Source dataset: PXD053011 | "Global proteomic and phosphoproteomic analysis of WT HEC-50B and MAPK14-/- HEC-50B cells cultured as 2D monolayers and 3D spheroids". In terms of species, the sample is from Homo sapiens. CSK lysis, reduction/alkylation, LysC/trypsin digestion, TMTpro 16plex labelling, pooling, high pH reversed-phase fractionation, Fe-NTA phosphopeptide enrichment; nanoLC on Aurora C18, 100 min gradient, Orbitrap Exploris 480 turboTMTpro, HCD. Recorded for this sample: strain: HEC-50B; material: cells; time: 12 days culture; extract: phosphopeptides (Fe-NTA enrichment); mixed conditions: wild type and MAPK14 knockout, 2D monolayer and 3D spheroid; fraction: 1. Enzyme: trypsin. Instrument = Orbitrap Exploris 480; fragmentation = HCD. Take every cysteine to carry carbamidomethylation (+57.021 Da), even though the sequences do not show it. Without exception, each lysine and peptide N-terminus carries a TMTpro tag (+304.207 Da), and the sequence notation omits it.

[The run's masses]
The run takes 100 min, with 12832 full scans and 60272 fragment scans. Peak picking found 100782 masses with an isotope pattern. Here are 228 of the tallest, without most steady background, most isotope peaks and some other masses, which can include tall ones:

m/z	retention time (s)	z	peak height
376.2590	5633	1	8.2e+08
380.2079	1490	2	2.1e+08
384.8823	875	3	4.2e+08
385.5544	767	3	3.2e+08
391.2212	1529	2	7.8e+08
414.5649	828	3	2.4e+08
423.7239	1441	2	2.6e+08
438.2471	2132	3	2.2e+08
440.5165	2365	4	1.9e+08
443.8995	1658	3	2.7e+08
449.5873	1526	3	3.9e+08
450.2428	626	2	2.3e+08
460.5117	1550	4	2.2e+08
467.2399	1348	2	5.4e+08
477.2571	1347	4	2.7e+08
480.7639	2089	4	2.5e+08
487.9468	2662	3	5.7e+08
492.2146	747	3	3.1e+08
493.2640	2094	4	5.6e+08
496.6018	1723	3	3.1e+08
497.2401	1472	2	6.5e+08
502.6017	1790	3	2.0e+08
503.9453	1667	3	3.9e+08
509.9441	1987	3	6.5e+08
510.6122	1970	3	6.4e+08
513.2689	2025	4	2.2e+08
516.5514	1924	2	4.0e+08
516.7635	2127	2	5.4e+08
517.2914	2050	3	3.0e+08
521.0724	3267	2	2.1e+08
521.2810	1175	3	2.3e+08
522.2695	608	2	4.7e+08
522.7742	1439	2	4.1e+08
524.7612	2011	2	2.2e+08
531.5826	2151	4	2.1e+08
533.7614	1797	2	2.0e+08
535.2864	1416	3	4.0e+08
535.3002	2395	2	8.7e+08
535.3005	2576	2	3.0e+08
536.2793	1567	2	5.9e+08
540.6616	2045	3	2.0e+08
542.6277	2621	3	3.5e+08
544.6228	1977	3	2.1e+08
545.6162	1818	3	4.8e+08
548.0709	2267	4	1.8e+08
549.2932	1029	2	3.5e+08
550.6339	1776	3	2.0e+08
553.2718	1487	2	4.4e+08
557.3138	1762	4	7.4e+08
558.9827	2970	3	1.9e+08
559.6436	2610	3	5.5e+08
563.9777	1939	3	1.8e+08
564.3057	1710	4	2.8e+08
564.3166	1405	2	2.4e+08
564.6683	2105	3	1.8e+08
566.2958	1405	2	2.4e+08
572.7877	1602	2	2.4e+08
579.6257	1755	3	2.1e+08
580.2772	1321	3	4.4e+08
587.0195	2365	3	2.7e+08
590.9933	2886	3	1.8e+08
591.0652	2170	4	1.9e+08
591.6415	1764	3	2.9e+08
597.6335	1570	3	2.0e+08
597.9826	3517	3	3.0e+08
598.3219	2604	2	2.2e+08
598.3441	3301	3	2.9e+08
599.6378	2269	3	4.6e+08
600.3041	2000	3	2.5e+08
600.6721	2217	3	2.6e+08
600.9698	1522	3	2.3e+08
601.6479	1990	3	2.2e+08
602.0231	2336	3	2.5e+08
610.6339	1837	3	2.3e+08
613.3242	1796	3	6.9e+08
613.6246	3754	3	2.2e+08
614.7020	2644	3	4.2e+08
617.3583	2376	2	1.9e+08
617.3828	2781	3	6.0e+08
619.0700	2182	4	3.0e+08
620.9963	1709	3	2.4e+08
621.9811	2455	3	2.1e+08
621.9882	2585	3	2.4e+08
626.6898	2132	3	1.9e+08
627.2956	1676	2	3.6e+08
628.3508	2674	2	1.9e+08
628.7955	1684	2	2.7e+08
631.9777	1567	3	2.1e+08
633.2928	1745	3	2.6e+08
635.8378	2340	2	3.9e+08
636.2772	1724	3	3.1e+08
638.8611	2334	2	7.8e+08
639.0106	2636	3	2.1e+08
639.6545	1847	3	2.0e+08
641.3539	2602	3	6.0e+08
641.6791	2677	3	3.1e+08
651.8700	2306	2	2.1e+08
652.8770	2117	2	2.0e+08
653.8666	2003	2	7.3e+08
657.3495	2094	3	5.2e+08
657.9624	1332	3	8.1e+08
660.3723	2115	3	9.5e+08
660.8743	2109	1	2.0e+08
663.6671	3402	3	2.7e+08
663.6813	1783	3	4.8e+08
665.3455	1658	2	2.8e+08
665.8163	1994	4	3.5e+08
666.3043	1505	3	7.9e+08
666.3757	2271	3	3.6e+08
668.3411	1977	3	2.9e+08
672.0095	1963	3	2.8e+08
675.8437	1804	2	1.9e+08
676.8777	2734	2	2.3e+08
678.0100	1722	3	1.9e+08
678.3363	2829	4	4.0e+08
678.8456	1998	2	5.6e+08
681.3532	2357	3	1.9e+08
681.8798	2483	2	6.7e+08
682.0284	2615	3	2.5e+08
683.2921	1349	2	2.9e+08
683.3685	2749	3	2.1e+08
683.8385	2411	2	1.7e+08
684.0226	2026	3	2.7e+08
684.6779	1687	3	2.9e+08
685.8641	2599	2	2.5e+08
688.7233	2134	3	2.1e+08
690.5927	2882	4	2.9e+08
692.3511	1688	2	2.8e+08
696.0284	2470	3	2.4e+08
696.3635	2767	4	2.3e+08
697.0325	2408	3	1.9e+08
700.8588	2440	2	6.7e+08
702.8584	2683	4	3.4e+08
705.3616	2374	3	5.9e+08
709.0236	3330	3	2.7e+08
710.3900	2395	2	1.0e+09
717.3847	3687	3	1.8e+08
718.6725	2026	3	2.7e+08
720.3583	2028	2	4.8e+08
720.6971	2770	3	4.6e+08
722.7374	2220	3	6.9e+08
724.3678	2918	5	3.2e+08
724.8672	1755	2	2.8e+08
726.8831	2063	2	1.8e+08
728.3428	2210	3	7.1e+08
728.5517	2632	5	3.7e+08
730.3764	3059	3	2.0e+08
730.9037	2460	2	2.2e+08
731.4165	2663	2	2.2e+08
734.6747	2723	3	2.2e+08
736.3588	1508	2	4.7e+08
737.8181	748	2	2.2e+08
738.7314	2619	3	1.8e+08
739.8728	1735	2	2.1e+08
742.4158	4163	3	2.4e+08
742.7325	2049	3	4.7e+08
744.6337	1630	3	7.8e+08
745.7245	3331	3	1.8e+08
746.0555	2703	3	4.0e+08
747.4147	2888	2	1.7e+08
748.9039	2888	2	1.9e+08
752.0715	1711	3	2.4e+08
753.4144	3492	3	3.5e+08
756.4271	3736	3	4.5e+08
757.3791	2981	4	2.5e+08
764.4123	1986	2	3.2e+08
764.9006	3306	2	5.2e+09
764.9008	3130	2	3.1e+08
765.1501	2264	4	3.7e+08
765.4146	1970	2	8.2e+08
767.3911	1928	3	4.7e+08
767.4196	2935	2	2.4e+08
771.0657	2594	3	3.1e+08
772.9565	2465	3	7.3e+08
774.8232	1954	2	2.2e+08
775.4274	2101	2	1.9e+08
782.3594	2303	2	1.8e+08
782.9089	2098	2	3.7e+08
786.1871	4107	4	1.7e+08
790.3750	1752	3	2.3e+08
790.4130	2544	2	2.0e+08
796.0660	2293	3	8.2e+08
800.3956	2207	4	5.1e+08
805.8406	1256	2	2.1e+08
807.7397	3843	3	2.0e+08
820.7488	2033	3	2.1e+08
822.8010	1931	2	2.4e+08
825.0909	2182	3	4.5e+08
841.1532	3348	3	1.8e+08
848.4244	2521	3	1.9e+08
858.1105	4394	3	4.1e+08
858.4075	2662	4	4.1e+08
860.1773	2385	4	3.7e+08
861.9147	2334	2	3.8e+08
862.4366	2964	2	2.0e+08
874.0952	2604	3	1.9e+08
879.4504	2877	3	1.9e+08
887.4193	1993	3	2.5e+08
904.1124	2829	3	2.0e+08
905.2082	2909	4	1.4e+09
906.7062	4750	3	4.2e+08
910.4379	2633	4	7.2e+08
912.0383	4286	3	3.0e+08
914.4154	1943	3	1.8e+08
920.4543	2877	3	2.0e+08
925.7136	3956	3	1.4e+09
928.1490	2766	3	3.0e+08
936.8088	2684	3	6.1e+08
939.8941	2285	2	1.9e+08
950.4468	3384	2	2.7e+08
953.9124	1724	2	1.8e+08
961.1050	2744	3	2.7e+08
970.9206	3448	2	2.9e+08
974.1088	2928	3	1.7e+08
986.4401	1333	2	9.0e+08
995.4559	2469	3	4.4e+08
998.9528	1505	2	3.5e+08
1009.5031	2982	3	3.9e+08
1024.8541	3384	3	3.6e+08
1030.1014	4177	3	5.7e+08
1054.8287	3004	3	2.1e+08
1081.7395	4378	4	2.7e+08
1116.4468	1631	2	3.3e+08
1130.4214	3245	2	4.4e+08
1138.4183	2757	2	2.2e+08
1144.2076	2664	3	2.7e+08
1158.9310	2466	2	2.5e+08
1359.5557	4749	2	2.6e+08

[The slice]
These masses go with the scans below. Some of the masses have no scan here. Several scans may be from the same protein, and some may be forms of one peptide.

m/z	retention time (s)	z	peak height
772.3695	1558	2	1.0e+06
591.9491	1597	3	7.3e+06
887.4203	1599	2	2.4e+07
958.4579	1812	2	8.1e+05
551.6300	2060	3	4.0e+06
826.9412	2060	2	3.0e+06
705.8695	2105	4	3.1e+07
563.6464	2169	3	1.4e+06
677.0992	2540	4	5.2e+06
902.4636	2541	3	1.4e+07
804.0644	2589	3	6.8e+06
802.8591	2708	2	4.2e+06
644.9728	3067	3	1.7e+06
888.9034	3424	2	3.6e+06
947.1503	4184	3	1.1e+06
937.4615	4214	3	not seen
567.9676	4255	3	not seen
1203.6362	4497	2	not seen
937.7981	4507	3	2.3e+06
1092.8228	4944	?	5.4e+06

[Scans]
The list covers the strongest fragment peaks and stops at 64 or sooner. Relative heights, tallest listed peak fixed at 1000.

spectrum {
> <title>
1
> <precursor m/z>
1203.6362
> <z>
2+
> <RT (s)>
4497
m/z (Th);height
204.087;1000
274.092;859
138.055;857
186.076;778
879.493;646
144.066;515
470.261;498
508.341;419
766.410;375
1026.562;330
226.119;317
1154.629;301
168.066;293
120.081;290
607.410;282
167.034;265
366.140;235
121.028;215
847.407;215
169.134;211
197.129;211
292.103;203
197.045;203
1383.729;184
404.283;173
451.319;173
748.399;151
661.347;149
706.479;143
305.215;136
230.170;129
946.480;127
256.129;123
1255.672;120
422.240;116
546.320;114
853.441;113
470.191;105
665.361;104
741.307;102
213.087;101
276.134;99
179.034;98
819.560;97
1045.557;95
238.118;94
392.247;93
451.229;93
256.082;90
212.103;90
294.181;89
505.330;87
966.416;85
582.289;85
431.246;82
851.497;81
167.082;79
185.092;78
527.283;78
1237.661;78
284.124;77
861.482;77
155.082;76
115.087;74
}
Top candidate: SAT[Phospho]DADVVNSGWLVVGK
Conf.: probable
Not ruled out: S[Phospho]ATDADVVNSGWLVVGK - unlikely
These differ only in where the modification sits.
Interpreted peaks (first sequence): y1 = 451.319; y2 = 508.341; y3 = 607.410; y4 = 706.479; y5 = 819.560; b1 = 392.247; b3-H3PO4 = 546.320; b4-H3PO4 = 661.347; b4-H2O = 741.307; b6-H3PO4 = 847.407; b7-H3PO4 = 946.480; b8-H3PO4 = 1045.557; cleaved tag = 305.215

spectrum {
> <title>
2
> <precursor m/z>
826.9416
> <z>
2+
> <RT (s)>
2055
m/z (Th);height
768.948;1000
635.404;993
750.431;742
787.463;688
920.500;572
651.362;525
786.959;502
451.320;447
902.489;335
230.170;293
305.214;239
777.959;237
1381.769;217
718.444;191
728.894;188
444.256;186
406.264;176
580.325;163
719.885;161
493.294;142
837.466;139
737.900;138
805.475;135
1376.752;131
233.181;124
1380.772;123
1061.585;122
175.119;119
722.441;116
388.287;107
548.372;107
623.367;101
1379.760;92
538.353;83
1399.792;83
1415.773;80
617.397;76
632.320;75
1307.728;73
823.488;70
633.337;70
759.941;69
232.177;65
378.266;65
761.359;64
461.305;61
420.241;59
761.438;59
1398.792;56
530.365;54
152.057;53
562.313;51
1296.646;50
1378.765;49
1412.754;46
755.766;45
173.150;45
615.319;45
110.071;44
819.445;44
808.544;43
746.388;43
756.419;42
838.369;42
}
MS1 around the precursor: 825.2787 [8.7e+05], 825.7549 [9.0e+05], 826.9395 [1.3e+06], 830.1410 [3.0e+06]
Top candidate: TSSAVST[Phospho]PSK
Conf.: confident
Interpreted peaks: y1 = 451.320; y2 = 538.353; y3 = 635.404; b1 = 406.264; b2 = 493.294; b3 = 580.325; b4 = 651.362; b5 = 750.431; b6 = 837.466; y3-H2O = 617.397; y4-H3PO4 = 718.444; y5-H3PO4 = 805.475; b3-H2O = 562.313; b6-H2O = 819.445; b7-H3PO4 = 920.500; a1 = 378.266; a4 = 623.367; a5 = 722.441; parent-H3PO4^2+ = 777.959; cleaved tag = 305.214

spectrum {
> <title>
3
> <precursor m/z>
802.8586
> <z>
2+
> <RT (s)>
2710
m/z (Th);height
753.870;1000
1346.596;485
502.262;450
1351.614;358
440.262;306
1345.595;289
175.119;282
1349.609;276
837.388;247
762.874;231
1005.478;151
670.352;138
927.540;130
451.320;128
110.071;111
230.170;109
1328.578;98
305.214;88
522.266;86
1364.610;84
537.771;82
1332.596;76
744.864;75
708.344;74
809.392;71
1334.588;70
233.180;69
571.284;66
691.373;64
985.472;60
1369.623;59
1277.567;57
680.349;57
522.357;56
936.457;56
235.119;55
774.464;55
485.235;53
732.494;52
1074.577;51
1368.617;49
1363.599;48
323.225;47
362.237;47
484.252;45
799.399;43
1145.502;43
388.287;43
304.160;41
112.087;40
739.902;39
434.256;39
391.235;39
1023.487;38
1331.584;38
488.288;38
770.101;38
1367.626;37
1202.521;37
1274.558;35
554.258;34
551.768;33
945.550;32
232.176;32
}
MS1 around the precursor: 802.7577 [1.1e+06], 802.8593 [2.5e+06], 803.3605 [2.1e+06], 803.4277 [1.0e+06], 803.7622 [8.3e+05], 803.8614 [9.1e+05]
Top candidate: GCWEVS[Phospho]PTER
Conf.: confident
Interpreted peaks: y1 = 175.119; y2 = 304.160; y4 = 502.262; b1 = 362.237; b2 = 522.266; b3 = 708.344; b4 = 837.388; b5 = 936.457; y4-H2O = 484.252; y4-NH3 = 485.235; y5-H3PO4 = 571.284; y6-H3PO4 = 670.352; y7-H3PO4 = 799.399; y8-H3PO4 = 985.472; y9-H3PO4 = 1145.502; b6-H3PO4 = 1005.478; a3 = 680.349; a4 = 809.392; parent-H3PO4^2+ = 753.870; immonium R-NH3 = 112.087; cleaved tag = 305.214

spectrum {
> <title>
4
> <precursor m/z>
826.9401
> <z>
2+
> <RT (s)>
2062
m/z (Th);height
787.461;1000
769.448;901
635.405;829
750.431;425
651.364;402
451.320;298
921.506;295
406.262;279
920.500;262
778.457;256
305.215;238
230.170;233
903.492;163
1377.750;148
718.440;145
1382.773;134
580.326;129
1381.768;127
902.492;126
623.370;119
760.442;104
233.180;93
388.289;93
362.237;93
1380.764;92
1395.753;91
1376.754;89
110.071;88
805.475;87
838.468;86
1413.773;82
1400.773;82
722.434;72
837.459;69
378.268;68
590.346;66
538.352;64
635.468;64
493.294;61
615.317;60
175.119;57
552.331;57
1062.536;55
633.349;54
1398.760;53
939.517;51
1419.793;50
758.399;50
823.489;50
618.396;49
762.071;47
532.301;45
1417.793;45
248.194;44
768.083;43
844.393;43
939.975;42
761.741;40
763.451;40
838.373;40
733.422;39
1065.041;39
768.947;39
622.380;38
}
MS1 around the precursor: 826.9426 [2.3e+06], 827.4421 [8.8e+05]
The same precursor as scan 2 and at about the same time. The peaks in common include scan 2's b2, b3, b4, b5, b6, y1, y2 and y3.
Top candidate: TSSAVST[Phospho]PSK
Conf.: confident
Interpreted peaks: y1 = 451.320; y2 = 538.352; y3 = 635.405; b1 = 406.262; b2 = 493.294; b3 = 580.326; b4 = 651.364; b5 = 750.431; b6 = 837.459; y4-H3PO4 = 718.440; y5-H3PO4 = 805.475; b4-H2O = 633.349; b7-H3PO4 = 920.500; a1 = 378.268; a3 = 552.331; a4 = 623.370; a5 = 722.434; cleaved tag = 305.215; b7-H3PO4 iso1 = 921.506

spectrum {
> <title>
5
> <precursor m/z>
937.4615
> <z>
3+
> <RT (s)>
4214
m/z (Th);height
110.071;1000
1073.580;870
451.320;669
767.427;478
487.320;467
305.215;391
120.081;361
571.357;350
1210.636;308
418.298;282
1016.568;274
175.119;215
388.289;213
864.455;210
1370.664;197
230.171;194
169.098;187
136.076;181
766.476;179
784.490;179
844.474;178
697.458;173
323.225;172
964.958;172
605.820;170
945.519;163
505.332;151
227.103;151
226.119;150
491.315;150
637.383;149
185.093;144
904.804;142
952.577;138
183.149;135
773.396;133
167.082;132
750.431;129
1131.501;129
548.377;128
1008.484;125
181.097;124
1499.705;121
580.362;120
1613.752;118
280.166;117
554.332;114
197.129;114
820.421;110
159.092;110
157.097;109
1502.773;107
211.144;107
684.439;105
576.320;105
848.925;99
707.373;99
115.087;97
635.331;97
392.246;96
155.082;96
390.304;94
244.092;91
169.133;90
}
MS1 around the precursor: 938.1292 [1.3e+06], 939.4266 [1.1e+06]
Top candidate: IS[Phospho]PISPAFNECHGATCLPLSVR
Conf.: confident
Interpreted peaks: y1 = 175.119; y5 = 571.357; y6 = 684.439; y7 = 844.474; y8 = 945.519; y9 = 1016.568; y10 = 1073.580; y11 = 1210.636; y11^2+ = 605.820; y12 = 1370.664; y13 = 1499.705; y14 = 1613.752; y17^2+ = 964.958; y18^2+ = 1008.484; b1 = 418.298; y5-NH3 = 554.332; b2-H3PO4 = 487.320; b4-H3PO4 = 697.458; b5-H3PO4 = 784.490; b5-H2O = 864.455; b7-H3PO4 = 952.577; b11-H3PO4 = 1502.773; b12-H3PO4^2+ = 820.421; b13-H3PO4^2+ = 848.925; a1 = 390.304; parent-H3PO4^3+ = 904.804; int(SP-CO) = 157.097; int(SP-H2O) = 167.082; int(PA) = 169.098; int(PI-CO) = 183.149; int(SP) = 185.093; int(PI) = 211.144; int(NE) = 244.092; immonium H = 110.071; immonium F = 120.081; cleaved tag = 305.215

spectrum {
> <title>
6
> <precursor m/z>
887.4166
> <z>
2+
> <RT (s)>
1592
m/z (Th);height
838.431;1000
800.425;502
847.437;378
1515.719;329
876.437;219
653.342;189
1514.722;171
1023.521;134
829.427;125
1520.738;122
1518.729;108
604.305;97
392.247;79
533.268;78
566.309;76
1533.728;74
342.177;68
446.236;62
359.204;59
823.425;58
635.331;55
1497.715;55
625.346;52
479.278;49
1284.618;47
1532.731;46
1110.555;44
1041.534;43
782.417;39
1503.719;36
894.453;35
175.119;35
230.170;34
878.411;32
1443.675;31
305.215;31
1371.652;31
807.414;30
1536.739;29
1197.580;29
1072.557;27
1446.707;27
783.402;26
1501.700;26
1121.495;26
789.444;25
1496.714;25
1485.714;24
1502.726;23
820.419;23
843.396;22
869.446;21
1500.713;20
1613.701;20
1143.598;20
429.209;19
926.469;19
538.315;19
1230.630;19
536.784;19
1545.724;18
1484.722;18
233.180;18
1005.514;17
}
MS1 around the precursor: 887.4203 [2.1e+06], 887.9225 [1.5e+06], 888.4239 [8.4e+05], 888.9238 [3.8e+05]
Top candidate: SSSSPGS[Phospho]PVASSPSR
Conf.: confident
Interpreted peaks: y1 = 175.119; y3 = 359.204; y4 = 446.236; y5 = 533.268; y6 = 604.305; y8 = 800.425; y11 = 1121.495; b1 = 392.247; b2 = 479.278; b3 = 566.309; b4 = 653.342; b6 = 807.414; y3-NH3 = 342.177; y4-NH3 = 429.209; y8-H2O = 782.417; y8-NH3 = 783.402; y9-H3PO4 = 869.446; y10-H3PO4 = 926.469; y11-H3PO4 = 1023.521; y12-H3PO4 = 1110.555; y13-H3PO4 = 1197.580; y14-H3PO4 = 1284.618; b4-H2O = 635.331; b7-H3PO4 = 876.437; b9-H3PO4 = 1072.557; b10-H3PO4 = 1143.598; b11-H3PO4 = 1230.630; a3 = 538.315; a4 = 625.346; parent-H3PO4^2+ = 838.431; parent-H2O^2+ = 878.411; cleaved tag = 305.215

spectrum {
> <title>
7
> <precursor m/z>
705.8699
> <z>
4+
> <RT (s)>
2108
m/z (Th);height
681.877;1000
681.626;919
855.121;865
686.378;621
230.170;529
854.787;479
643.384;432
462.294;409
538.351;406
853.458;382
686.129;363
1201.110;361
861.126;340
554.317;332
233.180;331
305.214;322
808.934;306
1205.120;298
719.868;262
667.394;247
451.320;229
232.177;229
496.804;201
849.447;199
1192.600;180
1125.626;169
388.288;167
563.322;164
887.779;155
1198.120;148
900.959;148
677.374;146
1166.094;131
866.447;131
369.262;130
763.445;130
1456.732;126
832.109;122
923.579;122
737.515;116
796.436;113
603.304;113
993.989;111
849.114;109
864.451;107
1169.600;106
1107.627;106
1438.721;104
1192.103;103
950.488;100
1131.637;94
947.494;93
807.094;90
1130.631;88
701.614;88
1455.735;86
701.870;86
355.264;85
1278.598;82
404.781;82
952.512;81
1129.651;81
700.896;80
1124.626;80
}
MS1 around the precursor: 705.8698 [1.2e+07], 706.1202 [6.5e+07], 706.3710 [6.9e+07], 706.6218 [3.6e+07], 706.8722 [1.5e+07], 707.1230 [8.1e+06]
Top candidate: WKSDY[Phospho]PM[Oxidation]TDGQLRSK
Conf.: possible
Not ruled out: WKSDYPM[Oxidation]T[Phospho]DGQLRSK - unlikely
These differ only in where the modification sits.
Interpreted peaks (first sequence): y6^2+ = 496.804; y7 = 1107.627; y7^2+ = 554.317; b2 = 923.579; b2^2+ = 462.294; b4^2+ = 563.322

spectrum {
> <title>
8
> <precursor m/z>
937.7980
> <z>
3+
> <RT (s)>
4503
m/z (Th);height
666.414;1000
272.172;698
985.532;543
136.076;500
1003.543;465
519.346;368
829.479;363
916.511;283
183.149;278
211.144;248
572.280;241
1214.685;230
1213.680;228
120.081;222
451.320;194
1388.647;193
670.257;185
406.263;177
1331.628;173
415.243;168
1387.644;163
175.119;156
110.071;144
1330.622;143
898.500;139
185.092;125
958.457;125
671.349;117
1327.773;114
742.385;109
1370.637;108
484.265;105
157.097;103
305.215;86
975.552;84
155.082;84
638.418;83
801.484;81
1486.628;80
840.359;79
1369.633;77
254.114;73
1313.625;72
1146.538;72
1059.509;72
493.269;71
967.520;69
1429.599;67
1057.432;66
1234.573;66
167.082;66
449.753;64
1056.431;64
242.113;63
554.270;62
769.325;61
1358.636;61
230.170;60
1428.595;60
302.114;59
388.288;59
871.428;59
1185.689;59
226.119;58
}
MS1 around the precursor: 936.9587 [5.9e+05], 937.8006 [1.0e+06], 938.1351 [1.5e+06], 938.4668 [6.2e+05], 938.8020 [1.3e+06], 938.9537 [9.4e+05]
Top candidate: TLFYSSPLLGPSSTSEAVGSSS[Phospho]PR
Conf.: likely
Not ruled out: TLFYSSPLLGPSSTSEAVGSS[Phospho]SPR - unlikely; TLFYSSPLLGPSSTSEAVGS[Phospho]SSPR - unlikely
These differ only in where the modification sits.
Interpreted peaks (first sequence): y1 = 175.119; y2 = 272.172; y6 = 670.257; y7 = 769.325; y8 = 840.359; y10 = 1056.431; y14 = 1428.595; b1 = 406.263; b2 = 519.346; b3 = 666.414; b4 = 829.479; b5 = 916.511; b6 = 1003.543; b8 = 1213.680; y6-H3PO4 = 572.280; y7-H3PO4 = 671.349; y8-H3PO4 = 742.385; y9-H3PO4 = 871.428; y10-H3PO4 = 958.457; y11-H3PO4 = 1059.509; y12-H3PO4 = 1146.538; y14-H3PO4 = 1330.622; y15-H3PO4 = 1387.644; b5-H2O = 898.500; b6-H2O = 985.532; a3 = 638.418; a4 = 801.484; a6 = 975.552; a8 = 1185.689; int(GP) = 155.082; int(VG) = 157.097; int(SP-H2O) = 167.082; int(PL-CO) = 183.149; int(SP) = 185.092; int(PL) = 211.144; int(GPS) = 242.113; immonium F = 120.081; immonium Y = 136.076; cleaved tag = 305.215; y10 iso1 = 1057.432; b8 iso1 = 1214.685; y14-H3PO4 iso1 = 1331.628; y15-H3PO4 iso1 = 1388.647; y14 iso1 = 1429.599

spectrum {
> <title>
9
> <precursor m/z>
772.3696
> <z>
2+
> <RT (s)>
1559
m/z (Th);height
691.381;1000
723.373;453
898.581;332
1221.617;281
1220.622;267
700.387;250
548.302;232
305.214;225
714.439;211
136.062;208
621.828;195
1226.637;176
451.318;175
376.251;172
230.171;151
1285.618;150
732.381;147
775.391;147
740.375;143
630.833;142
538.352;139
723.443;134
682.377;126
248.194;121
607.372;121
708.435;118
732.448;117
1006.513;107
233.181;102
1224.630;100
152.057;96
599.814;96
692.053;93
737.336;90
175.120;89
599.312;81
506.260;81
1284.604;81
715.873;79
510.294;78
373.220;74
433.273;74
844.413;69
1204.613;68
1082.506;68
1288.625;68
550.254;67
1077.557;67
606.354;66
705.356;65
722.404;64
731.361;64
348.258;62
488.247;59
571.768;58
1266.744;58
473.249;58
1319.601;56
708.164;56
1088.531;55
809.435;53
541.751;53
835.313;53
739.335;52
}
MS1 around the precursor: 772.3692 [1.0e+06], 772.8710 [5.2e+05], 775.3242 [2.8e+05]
Top candidate: AGGM[Oxidation]SDS[Phospho]SK
Conf.: confident
Interpreted peaks: y1 = 451.318; y2 = 538.352; y3 = 705.356; b1 = 376.251; b2 = 433.273; y3-H3PO4 = 607.372; y4-H3PO4 = 722.404; y5-H3PO4 = 809.435; b6-CH4SO = 775.391; a1 = 348.258; parent-CH4SO^2+ = 740.375; cleaved tag = 305.214

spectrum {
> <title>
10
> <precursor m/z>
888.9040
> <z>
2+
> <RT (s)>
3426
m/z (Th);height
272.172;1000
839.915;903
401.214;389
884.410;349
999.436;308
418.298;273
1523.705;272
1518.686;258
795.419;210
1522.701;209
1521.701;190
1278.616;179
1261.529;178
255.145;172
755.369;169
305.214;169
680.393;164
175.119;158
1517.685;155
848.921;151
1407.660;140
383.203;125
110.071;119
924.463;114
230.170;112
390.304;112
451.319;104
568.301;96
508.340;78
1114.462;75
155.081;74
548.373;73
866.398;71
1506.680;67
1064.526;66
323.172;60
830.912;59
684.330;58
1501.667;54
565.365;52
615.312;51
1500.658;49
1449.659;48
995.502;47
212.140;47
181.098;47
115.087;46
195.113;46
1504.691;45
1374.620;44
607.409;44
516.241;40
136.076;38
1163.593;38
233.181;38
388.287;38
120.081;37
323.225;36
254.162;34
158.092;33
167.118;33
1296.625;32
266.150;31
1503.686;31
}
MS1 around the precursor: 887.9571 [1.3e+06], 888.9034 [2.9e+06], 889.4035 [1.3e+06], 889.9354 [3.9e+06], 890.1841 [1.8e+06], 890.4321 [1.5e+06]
Top candidate: LFDDEAS[Phospho]VDEPR
Conf.: confident
Interpreted peaks: y1 = 175.119; y2 = 272.172; y3 = 401.214; y4 = 516.241; y5 = 615.312; b1 = 418.298; b2 = 565.365; b3 = 680.393; b4 = 795.419; b5 = 924.463; b6 = 995.502; y1-NH3 = 158.092; y2-H2O = 254.162; y2-NH3 = 255.145; y3-H2O = 383.203; y6-H3PO4 = 684.330; y7-H3PO4 = 755.369; y8-H3PO4 = 884.410; y9-H3PO4 = 999.436; y10-H3PO4 = 1114.462; y11-H3PO4 = 1261.529; b7-H3PO4 = 1064.526; b8-H3PO4 = 1163.593; b9-H3PO4 = 1278.616; b10-H3PO4 = 1407.660; a1 = 390.304; parent-H3PO4^2+ = 839.915; immonium F = 120.081; cleaved tag = 305.214

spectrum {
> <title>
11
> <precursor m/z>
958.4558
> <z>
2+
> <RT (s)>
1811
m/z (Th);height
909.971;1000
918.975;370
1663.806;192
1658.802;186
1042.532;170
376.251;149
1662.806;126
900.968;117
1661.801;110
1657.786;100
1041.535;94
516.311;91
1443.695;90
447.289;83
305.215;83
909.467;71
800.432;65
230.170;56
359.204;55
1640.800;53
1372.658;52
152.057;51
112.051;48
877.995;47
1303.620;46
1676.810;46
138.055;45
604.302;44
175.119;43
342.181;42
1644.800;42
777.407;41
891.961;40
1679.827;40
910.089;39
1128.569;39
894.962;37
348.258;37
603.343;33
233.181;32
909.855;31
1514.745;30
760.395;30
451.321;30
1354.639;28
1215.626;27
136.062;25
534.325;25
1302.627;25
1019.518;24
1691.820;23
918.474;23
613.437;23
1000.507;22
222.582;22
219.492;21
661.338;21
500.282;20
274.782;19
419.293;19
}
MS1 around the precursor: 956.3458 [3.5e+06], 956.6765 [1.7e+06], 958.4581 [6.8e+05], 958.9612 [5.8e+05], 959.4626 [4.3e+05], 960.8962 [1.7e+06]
Against scan 6, this peptide measures about 142.08 Da heavier. Shared peaks include that scan's y1, y3, y6 and y8.
Top candidate: AAS[Phospho]SSSPGSPVASSPSR
Conf.: likely
Not ruled out: AASS[Phospho]SSPGSPVASSPSR - unlikely; AASSS[Phospho]SPGSPVASSPSR - unlikely
These differ only in where the modification sits.
Interpreted peaks (first sequence): y1 = 175.119; y3 = 359.204; y6 = 604.302; y8 = 800.432; y11 = 1041.535; y12 = 1128.569; y14 = 1302.627; b1 = 376.251; b2 = 447.289; y3-NH3 = 342.181; b3-H3PO4 = 516.311; b4-H3PO4 = 603.343; b6-H3PO4 = 777.407; a1 = 348.258; a2 = 419.293; parent-H3PO4^2+ = 909.467; cleaved tag = 305.215

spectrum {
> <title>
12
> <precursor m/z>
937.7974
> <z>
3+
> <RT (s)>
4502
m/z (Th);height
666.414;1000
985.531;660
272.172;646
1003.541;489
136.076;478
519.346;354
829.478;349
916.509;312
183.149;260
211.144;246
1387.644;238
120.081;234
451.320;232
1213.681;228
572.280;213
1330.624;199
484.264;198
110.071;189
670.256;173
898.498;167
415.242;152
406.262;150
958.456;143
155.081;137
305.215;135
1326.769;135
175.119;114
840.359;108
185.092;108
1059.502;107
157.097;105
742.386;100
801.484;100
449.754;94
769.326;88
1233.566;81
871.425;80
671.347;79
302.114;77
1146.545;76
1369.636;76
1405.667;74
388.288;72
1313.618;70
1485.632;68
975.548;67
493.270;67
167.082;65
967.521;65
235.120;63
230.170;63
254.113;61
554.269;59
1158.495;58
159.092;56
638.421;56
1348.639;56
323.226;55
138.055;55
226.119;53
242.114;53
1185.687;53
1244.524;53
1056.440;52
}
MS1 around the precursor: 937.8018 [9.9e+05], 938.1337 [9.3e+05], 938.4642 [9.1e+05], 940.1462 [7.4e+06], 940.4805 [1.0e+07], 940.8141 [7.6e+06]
Top candidate: TLFYSSPLLGPSSTSEAVGSSS[Phospho]PR
Conf.: likely
Not ruled out: TLFYSSPLLGPSSTSEAVGSS[Phospho]SPR - unlikely; TLFYSSPLLGPSSTSEAVGS[Phospho]SSPR - unlikely
These differ only in where the modification sits.
Interpreted peaks (first sequence): y1 = 175.119; y2 = 272.172; y6 = 670.256; y7 = 769.326; y8 = 840.359; y10 = 1056.440; y12 = 1244.524; y15 = 1485.632; b1 = 406.262; b2 = 519.346; b3 = 666.414; b4 = 829.478; b5 = 916.509; b6 = 1003.541; b8 = 1213.681; b9 = 1326.769; y6-H3PO4 = 572.280; y7-H3PO4 = 671.347; y8-H3PO4 = 742.386; y9-H3PO4 = 871.425; y10-H3PO4 = 958.456; y11-H3PO4 = 1059.502; y12-H3PO4 = 1146.545; y13-H3PO4 = 1233.566; y14-H3PO4 = 1330.624; y15-H3PO4 = 1387.644; b5-H2O = 898.498; b6-H2O = 985.531; a3 = 638.421; a4 = 801.484; a6 = 975.548; a8 = 1185.687; int(GP) = 155.081; int(VG) = 157.097; int(SP-H2O) = 167.082; int(PL-CO) = 183.149; int(SP) = 185.092; int(PL) = 211.144; int(GPS) = 242.114; immonium F = 120.081; immonium Y = 136.076; cleaved tag = 305.215

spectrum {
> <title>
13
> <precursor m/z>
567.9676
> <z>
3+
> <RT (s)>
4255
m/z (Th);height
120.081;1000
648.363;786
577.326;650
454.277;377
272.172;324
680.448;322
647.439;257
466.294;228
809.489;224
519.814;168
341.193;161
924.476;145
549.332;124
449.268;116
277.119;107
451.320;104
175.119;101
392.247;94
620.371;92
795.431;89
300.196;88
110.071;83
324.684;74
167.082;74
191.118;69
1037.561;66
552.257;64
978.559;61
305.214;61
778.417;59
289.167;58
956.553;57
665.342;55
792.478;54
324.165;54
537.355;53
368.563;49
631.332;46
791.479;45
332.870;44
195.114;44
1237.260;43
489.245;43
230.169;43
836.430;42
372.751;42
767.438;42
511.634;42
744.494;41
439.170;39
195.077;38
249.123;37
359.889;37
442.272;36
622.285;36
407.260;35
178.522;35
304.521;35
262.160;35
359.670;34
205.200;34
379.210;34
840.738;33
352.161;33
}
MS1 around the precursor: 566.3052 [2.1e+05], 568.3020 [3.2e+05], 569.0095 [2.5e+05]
Top candidate: SGQAFELILS[Phospho]PR
Conf.: confident
Interpreted peaks: y1 = 175.119; y2 = 272.172; y3 = 439.170; y4 = 552.257; y5 = 665.342; y6 = 778.417; b1 = 392.247; b2 = 449.268; b3 = 577.326; b4 = 648.363; b5 = 795.431; b6 = 924.476; b7 = 1037.561; y3-H3PO4 = 341.193; y4-H3PO4 = 454.277; y5-H2O^2+ = 324.165; y6-H3PO4 = 680.448; y7-H3PO4 = 809.489; y8-H3PO4 = 956.553; b4-NH3 = 631.332; a3 = 549.332; a4 = 620.371; a5 = 767.438; int(FE-CO) = 249.123; int(FE) = 277.119; immonium F = 120.081; cleaved tag = 305.214

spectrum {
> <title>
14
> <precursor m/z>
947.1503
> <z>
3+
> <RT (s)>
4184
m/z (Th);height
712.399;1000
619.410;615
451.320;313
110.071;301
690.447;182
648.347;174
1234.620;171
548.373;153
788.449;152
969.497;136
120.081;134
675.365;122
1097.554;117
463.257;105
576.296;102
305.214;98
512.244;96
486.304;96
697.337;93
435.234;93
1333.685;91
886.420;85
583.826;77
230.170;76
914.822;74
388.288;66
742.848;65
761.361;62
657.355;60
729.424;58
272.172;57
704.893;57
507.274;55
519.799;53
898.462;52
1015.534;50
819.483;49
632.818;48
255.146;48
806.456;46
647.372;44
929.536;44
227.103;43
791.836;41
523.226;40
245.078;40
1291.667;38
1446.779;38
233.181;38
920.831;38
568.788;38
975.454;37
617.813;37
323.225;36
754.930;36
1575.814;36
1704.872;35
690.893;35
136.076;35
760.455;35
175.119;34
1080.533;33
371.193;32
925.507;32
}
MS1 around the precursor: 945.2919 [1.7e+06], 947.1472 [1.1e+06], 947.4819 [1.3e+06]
Top candidate: SDS[Phospho]VIHLQEIVHQAADPETLPR
Conf.: probable
Not ruled out: S[Phospho]DSVIHLQEIVHQAADPETLPR - unlikely
These differ only in where the modification sits.
Interpreted peaks (first sequence): y1 = 175.119; y2 = 272.172; y4 = 486.304; y6 = 712.399; y8 = 898.462; y9 = 969.497; y10 = 1097.554; y11 = 1234.620; y11^2+ = 617.813; y12 = 1333.685; y13 = 1446.779; y14 = 1575.814; b2 = 507.274; b5 = 886.420; b6^2+ = 512.244; b7^2+ = 568.788; b8^2+ = 632.818; b9^2+ = 697.337; y2-NH3 = 255.146; y10-NH3 = 1080.533; b3-H3PO4 = 576.296; b4-H3PO4 = 675.365; b5-H3PO4 = 788.449; b6-H3PO4 = 925.507; b6-H3PO4^2+ = 463.257; b7-H3PO4^2+ = 519.799; b8-H3PO4^2+ = 583.826; b9-H3PO4^2+ = 648.347; b10-H3PO4^2+ = 704.893; b16-H3PO4^2+ = 1015.534; int(PE) = 227.103; int(LQE) = 371.193; immonium H = 110.071; cleaved tag = 305.214

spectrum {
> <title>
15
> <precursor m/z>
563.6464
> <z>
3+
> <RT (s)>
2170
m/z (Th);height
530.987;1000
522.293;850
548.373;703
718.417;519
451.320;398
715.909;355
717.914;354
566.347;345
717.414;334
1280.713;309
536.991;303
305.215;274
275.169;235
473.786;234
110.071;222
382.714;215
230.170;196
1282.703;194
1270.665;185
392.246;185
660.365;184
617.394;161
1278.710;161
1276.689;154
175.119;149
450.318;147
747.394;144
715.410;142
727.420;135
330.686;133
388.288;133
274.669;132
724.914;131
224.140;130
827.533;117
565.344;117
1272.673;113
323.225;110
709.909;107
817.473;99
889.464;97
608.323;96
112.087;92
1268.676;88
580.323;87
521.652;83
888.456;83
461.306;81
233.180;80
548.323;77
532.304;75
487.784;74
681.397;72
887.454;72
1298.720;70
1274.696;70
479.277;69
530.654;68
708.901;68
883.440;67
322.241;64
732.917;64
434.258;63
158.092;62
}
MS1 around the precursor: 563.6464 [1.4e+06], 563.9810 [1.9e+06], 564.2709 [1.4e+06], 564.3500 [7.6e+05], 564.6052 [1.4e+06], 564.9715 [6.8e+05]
Top candidate: SSERPLS[Phospho]PK
Conf.: confident
Interpreted peaks: y1 = 451.320; y2 = 548.373; b1 = 392.246; b2 = 479.277; b3 = 608.323; b4^2+ = 382.714; b6^2+ = 487.784; y3-H3PO4 = 617.394; y5-H3PO4 = 827.533; y6-H2O^2+ = 532.304; b4-NH3 = 747.394; b7-H3PO4^2+ = 522.293; a3 = 580.323; parent-H3PO4^3+ = 530.987; immonium R-NH3 = 112.087; cleaved tag = 305.215

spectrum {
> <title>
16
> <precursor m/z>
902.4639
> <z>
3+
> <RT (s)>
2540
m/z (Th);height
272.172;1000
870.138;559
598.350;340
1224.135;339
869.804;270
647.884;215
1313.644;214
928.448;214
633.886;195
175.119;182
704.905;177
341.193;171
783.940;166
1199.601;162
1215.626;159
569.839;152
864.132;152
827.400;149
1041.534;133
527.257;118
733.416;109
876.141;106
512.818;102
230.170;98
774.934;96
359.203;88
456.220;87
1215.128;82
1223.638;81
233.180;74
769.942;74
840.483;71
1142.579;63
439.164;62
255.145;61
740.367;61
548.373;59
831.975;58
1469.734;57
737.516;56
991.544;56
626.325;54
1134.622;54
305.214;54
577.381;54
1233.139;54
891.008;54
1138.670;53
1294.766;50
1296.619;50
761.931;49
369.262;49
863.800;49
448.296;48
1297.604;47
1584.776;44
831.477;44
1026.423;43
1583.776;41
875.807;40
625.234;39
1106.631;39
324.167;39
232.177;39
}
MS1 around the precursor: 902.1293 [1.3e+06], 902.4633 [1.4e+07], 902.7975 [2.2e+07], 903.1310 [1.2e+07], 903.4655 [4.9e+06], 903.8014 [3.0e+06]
Top candidate: KGTENGVNGTLTSNVADS[Phospho]PR
Conf.: confident
Interpreted peaks: y1 = 175.119; y2 = 272.172; y5 = 625.234; y9 = 1026.423; b1 = 737.516; b1^2+ = 369.262; b3^2+ = 448.296; b4^2+ = 512.818; b5 = 1138.670; b5^2+ = 569.839; b6^2+ = 598.350; b7 = 1294.766; b7^2+ = 647.884; b8^2+ = 704.905; b9^2+ = 733.416; b10^2+ = 783.940; b11^2+ = 840.483; b12^2+ = 891.008; b14^2+ = 991.544; y2-NH3 = 255.145; y3-H3PO4 = 341.193; y4-H3PO4 = 456.220; y5-H3PO4 = 527.257; y6-H3PO4 = 626.325; y7-H3PO4 = 740.367; y8-H3PO4 = 827.400; y9-H3PO4 = 928.448; y10-H3PO4 = 1041.534; y11-H3PO4 = 1142.579; y12-H3PO4 = 1199.601; y13-H3PO4 = 1313.644; y15-H3PO4 = 1469.734; y16-H3PO4 = 1583.776; b10-H2O^2+ = 774.934; b11-H2O^2+ = 831.477; b11-NH3^2+ = 831.975; parent-H3PO4^3+ = 869.804; cleaved tag = 305.214; parent-H3PO4^3+ iso1 = 870.138; y16-H3PO4 iso1 = 1584.776

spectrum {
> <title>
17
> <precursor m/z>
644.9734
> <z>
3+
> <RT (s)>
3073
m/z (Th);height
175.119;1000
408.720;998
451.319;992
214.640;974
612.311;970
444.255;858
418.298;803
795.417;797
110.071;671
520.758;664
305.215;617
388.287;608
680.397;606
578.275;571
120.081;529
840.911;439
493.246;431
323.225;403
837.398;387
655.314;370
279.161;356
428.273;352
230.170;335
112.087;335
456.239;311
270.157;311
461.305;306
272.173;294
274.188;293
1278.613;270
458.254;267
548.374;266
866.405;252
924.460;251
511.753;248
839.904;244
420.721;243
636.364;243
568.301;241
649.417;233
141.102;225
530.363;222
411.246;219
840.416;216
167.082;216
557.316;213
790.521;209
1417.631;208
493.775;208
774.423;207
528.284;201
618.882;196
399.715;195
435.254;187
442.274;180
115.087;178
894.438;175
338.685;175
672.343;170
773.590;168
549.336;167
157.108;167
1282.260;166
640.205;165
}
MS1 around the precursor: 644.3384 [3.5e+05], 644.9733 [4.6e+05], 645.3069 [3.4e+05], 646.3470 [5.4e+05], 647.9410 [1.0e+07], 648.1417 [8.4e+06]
Compared with scan 10, this peptide measures about 156.10 Da heavier. Shared peaks include scan 10's b1, b3, b4, b5 and y1. Moved by the same mass: that scan's y2 to 428.273 (y3 here), y3 to 557.316 (y4 here), y4 to 672.343 (y5 here).
Top candidate: LFDDEAS[Phospho]VDEPRR
Conf.: confident
Interpreted peaks: y1 = 175.119; y3 = 428.273; y3^2+ = 214.640; y4 = 557.316; y4^2+ = 279.161; y5 = 672.343; b1 = 418.298; b3 = 680.397; b4 = 795.417; b5 = 924.460; y1-H2O = 157.108; y3-NH3 = 411.246; y4-H2O^2+ = 270.157; y5-NH3 = 655.314; y7-H3PO4^2+ = 420.721; y8-H3PO4^2+ = 456.239; y9-H3PO4^2+ = 520.758; y10-H3PO4^2+ = 578.275; y12-H3PO4 = 1417.631; b9-H3PO4 = 1278.613; parent-H3PO4^3+ = 612.311; immonium R-NH3 = 112.087; immonium F = 120.081; cleaved tag = 305.215

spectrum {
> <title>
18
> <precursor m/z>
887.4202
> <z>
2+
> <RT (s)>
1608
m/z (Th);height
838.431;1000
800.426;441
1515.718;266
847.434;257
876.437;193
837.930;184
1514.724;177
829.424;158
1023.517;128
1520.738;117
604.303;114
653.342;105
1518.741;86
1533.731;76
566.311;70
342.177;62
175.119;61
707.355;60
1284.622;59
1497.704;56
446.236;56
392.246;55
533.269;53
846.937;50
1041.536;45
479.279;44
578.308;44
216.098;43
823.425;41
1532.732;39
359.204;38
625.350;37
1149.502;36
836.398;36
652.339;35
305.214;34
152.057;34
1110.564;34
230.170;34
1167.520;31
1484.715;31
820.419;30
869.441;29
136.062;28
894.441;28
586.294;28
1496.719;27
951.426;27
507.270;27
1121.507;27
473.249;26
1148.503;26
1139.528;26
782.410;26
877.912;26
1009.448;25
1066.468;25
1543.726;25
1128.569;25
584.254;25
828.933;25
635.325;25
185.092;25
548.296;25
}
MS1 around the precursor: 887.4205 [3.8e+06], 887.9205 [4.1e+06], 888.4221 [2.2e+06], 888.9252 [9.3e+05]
Same precursor as scan 6 and at about the same time. Shared peaks include that scan's b4, y1, y3, y4, y5, y6, y8 and y11.
Top candidate: SSSSPGS[Phospho]PVASSPSR
Conf.: confident
Interpreted peaks: y1 = 175.119; y3 = 359.204; y4 = 446.236; y5 = 533.269; y6 = 604.303; y8 = 800.426; y11 = 1121.507; b1 = 392.246; b2 = 479.279; b3 = 566.311; b4 = 653.342; y3-NH3 = 342.177; y6-H2O = 586.294; y8-H2O = 782.410; y9-H3PO4 = 869.441; y11-H3PO4 = 1023.517; y12-H3PO4 = 1110.564; y14-H3PO4 = 1284.622; b3-H2O = 548.296; b7-H3PO4 = 876.437; a4 = 625.350; parent-H3PO4^2+ = 838.431; int(SP) = 185.092; cleaved tag = 305.214

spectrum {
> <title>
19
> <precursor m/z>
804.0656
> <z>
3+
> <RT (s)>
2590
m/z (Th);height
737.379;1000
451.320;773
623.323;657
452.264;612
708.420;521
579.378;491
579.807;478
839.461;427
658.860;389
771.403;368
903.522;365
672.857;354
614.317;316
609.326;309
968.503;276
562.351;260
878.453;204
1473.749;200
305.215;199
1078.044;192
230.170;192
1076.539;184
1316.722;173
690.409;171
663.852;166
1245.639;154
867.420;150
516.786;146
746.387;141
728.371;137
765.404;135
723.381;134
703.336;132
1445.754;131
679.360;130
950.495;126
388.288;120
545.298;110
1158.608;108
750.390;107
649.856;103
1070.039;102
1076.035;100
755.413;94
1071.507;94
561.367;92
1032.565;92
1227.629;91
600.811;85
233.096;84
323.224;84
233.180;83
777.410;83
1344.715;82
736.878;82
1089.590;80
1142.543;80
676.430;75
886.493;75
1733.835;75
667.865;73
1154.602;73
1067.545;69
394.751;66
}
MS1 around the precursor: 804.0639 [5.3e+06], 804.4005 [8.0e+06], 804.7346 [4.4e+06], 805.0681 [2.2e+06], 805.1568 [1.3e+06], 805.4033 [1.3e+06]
Top candidate: RVVEDEGS[Phospho]SVEMEQK
Conf.: confident
Interpreted peaks: y1 = 451.320; y2 = 579.378; y3 = 708.420; y4 = 839.461; y5 = 968.503; y7 = 1154.602; b4^2+ = 394.751; b5 = 903.522; b5^2+ = 452.264; b6 = 1032.565; b6^2+ = 516.786; b7 = 1089.590; b7^2+ = 545.298; y2-H2O = 561.367; y2-NH3 = 562.351; y3-H2O = 690.409; y5-H2O = 950.495; b5-NH3 = 886.493; b8-H3PO4 = 1158.608; b8-H3PO4^2+ = 579.807; b9-H3PO4 = 1245.639; b9-H3PO4^2+ = 623.323; b10-H3PO4 = 1344.715; b10-H3PO4^2+ = 672.857; b11-H3PO4 = 1473.749; b11-H3PO4^2+ = 737.379; b13-H3PO4 = 1733.835; b13-H3PO4^2+ = 867.420; parent-H3PO4^3+ = 771.403; cleaved tag = 305.215

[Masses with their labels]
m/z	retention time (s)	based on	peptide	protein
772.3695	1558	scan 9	AGGM[Oxidation]SDS[Phospho]SK	GBF1
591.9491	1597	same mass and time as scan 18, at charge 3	SSSSPGS[Phospho]PVASSPSR	GBF1
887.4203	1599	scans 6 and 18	SSSSPGS[Phospho]PVASSPSR	GBF1
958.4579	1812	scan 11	AAS[Phospho]SSSPGSPVASSPSR (site uncertain)	GBF1
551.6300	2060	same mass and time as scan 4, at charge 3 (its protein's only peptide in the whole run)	TSSAVST[Phospho]PSK	RBM27 (rests on one peptide)
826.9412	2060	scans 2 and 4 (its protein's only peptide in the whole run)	TSSAVST[Phospho]PSK	RBM27 (rests on one peptide)
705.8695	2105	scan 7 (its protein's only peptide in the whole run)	WKSDY[Phospho]PM[Oxidation]TDGQLRSK (site uncertain)	UBTD1 (or a close relative) (rests on one peptide)
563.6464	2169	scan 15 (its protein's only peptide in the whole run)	SSERPLS[Phospho]PK	ARHGEF6 (rests on one peptide)
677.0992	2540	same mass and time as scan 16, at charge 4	KGTENGVNGTLTSNVADS[Phospho]PR	TRAM1
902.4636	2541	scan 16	KGTENGVNGTLTSNVADS[Phospho]PR	TRAM1
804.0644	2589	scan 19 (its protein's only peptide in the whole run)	RVVEDEGS[Phospho]SVEMEQK	CCDC82 (rests on one peptide)
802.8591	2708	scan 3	GCWEVS[Phospho]PTER	ASPM
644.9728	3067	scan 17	LFDDEAS[Phospho]VDEPRR	PATJ
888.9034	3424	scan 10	LFDDEAS[Phospho]VDEPR	PATJ
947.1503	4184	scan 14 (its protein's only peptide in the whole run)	SDS[Phospho]VIHLQEIVHQAADPETLPR (site uncertain)	ZFYVE26 (rests on one peptide)
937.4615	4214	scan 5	IS[Phospho]PISPAFNECHGATCLPLSVR	ASPM
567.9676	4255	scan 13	SGQAFELILS[Phospho]PR	STMN1
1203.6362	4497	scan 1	SAT[Phospho]DADVVNSGWLVVGK (site uncertain)	GBF1
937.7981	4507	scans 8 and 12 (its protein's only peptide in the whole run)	TLFYSSPLLGPSSTSEAVGSSS[Phospho]PR (site uncertain)	PLEKHS1 (rests on one peptide)
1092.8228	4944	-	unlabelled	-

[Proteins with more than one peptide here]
- Scans 1, 6, 9, 11 and 18: 4 peptides of Golgi-specific brefeldin A-resistance guanine nucleotide exchange factor 1 (GBF1, Q92538). These scans cover residues 218-226, 1336-1352 and 1777-1793 of its 1860 residues.
- Scans 3 and 5: 2 peptides of Abnormal spindle-like microcephaly-associated protein (ASPM, Q8IZT6). These scans cover residues 9-18 and 221-242 of its 3477 residues.
- Scans 10 and 17: 2 peptides of InaD-like protein (PATJ, Q8NI35). These scans cover residues 639-651 of its 1801 residues.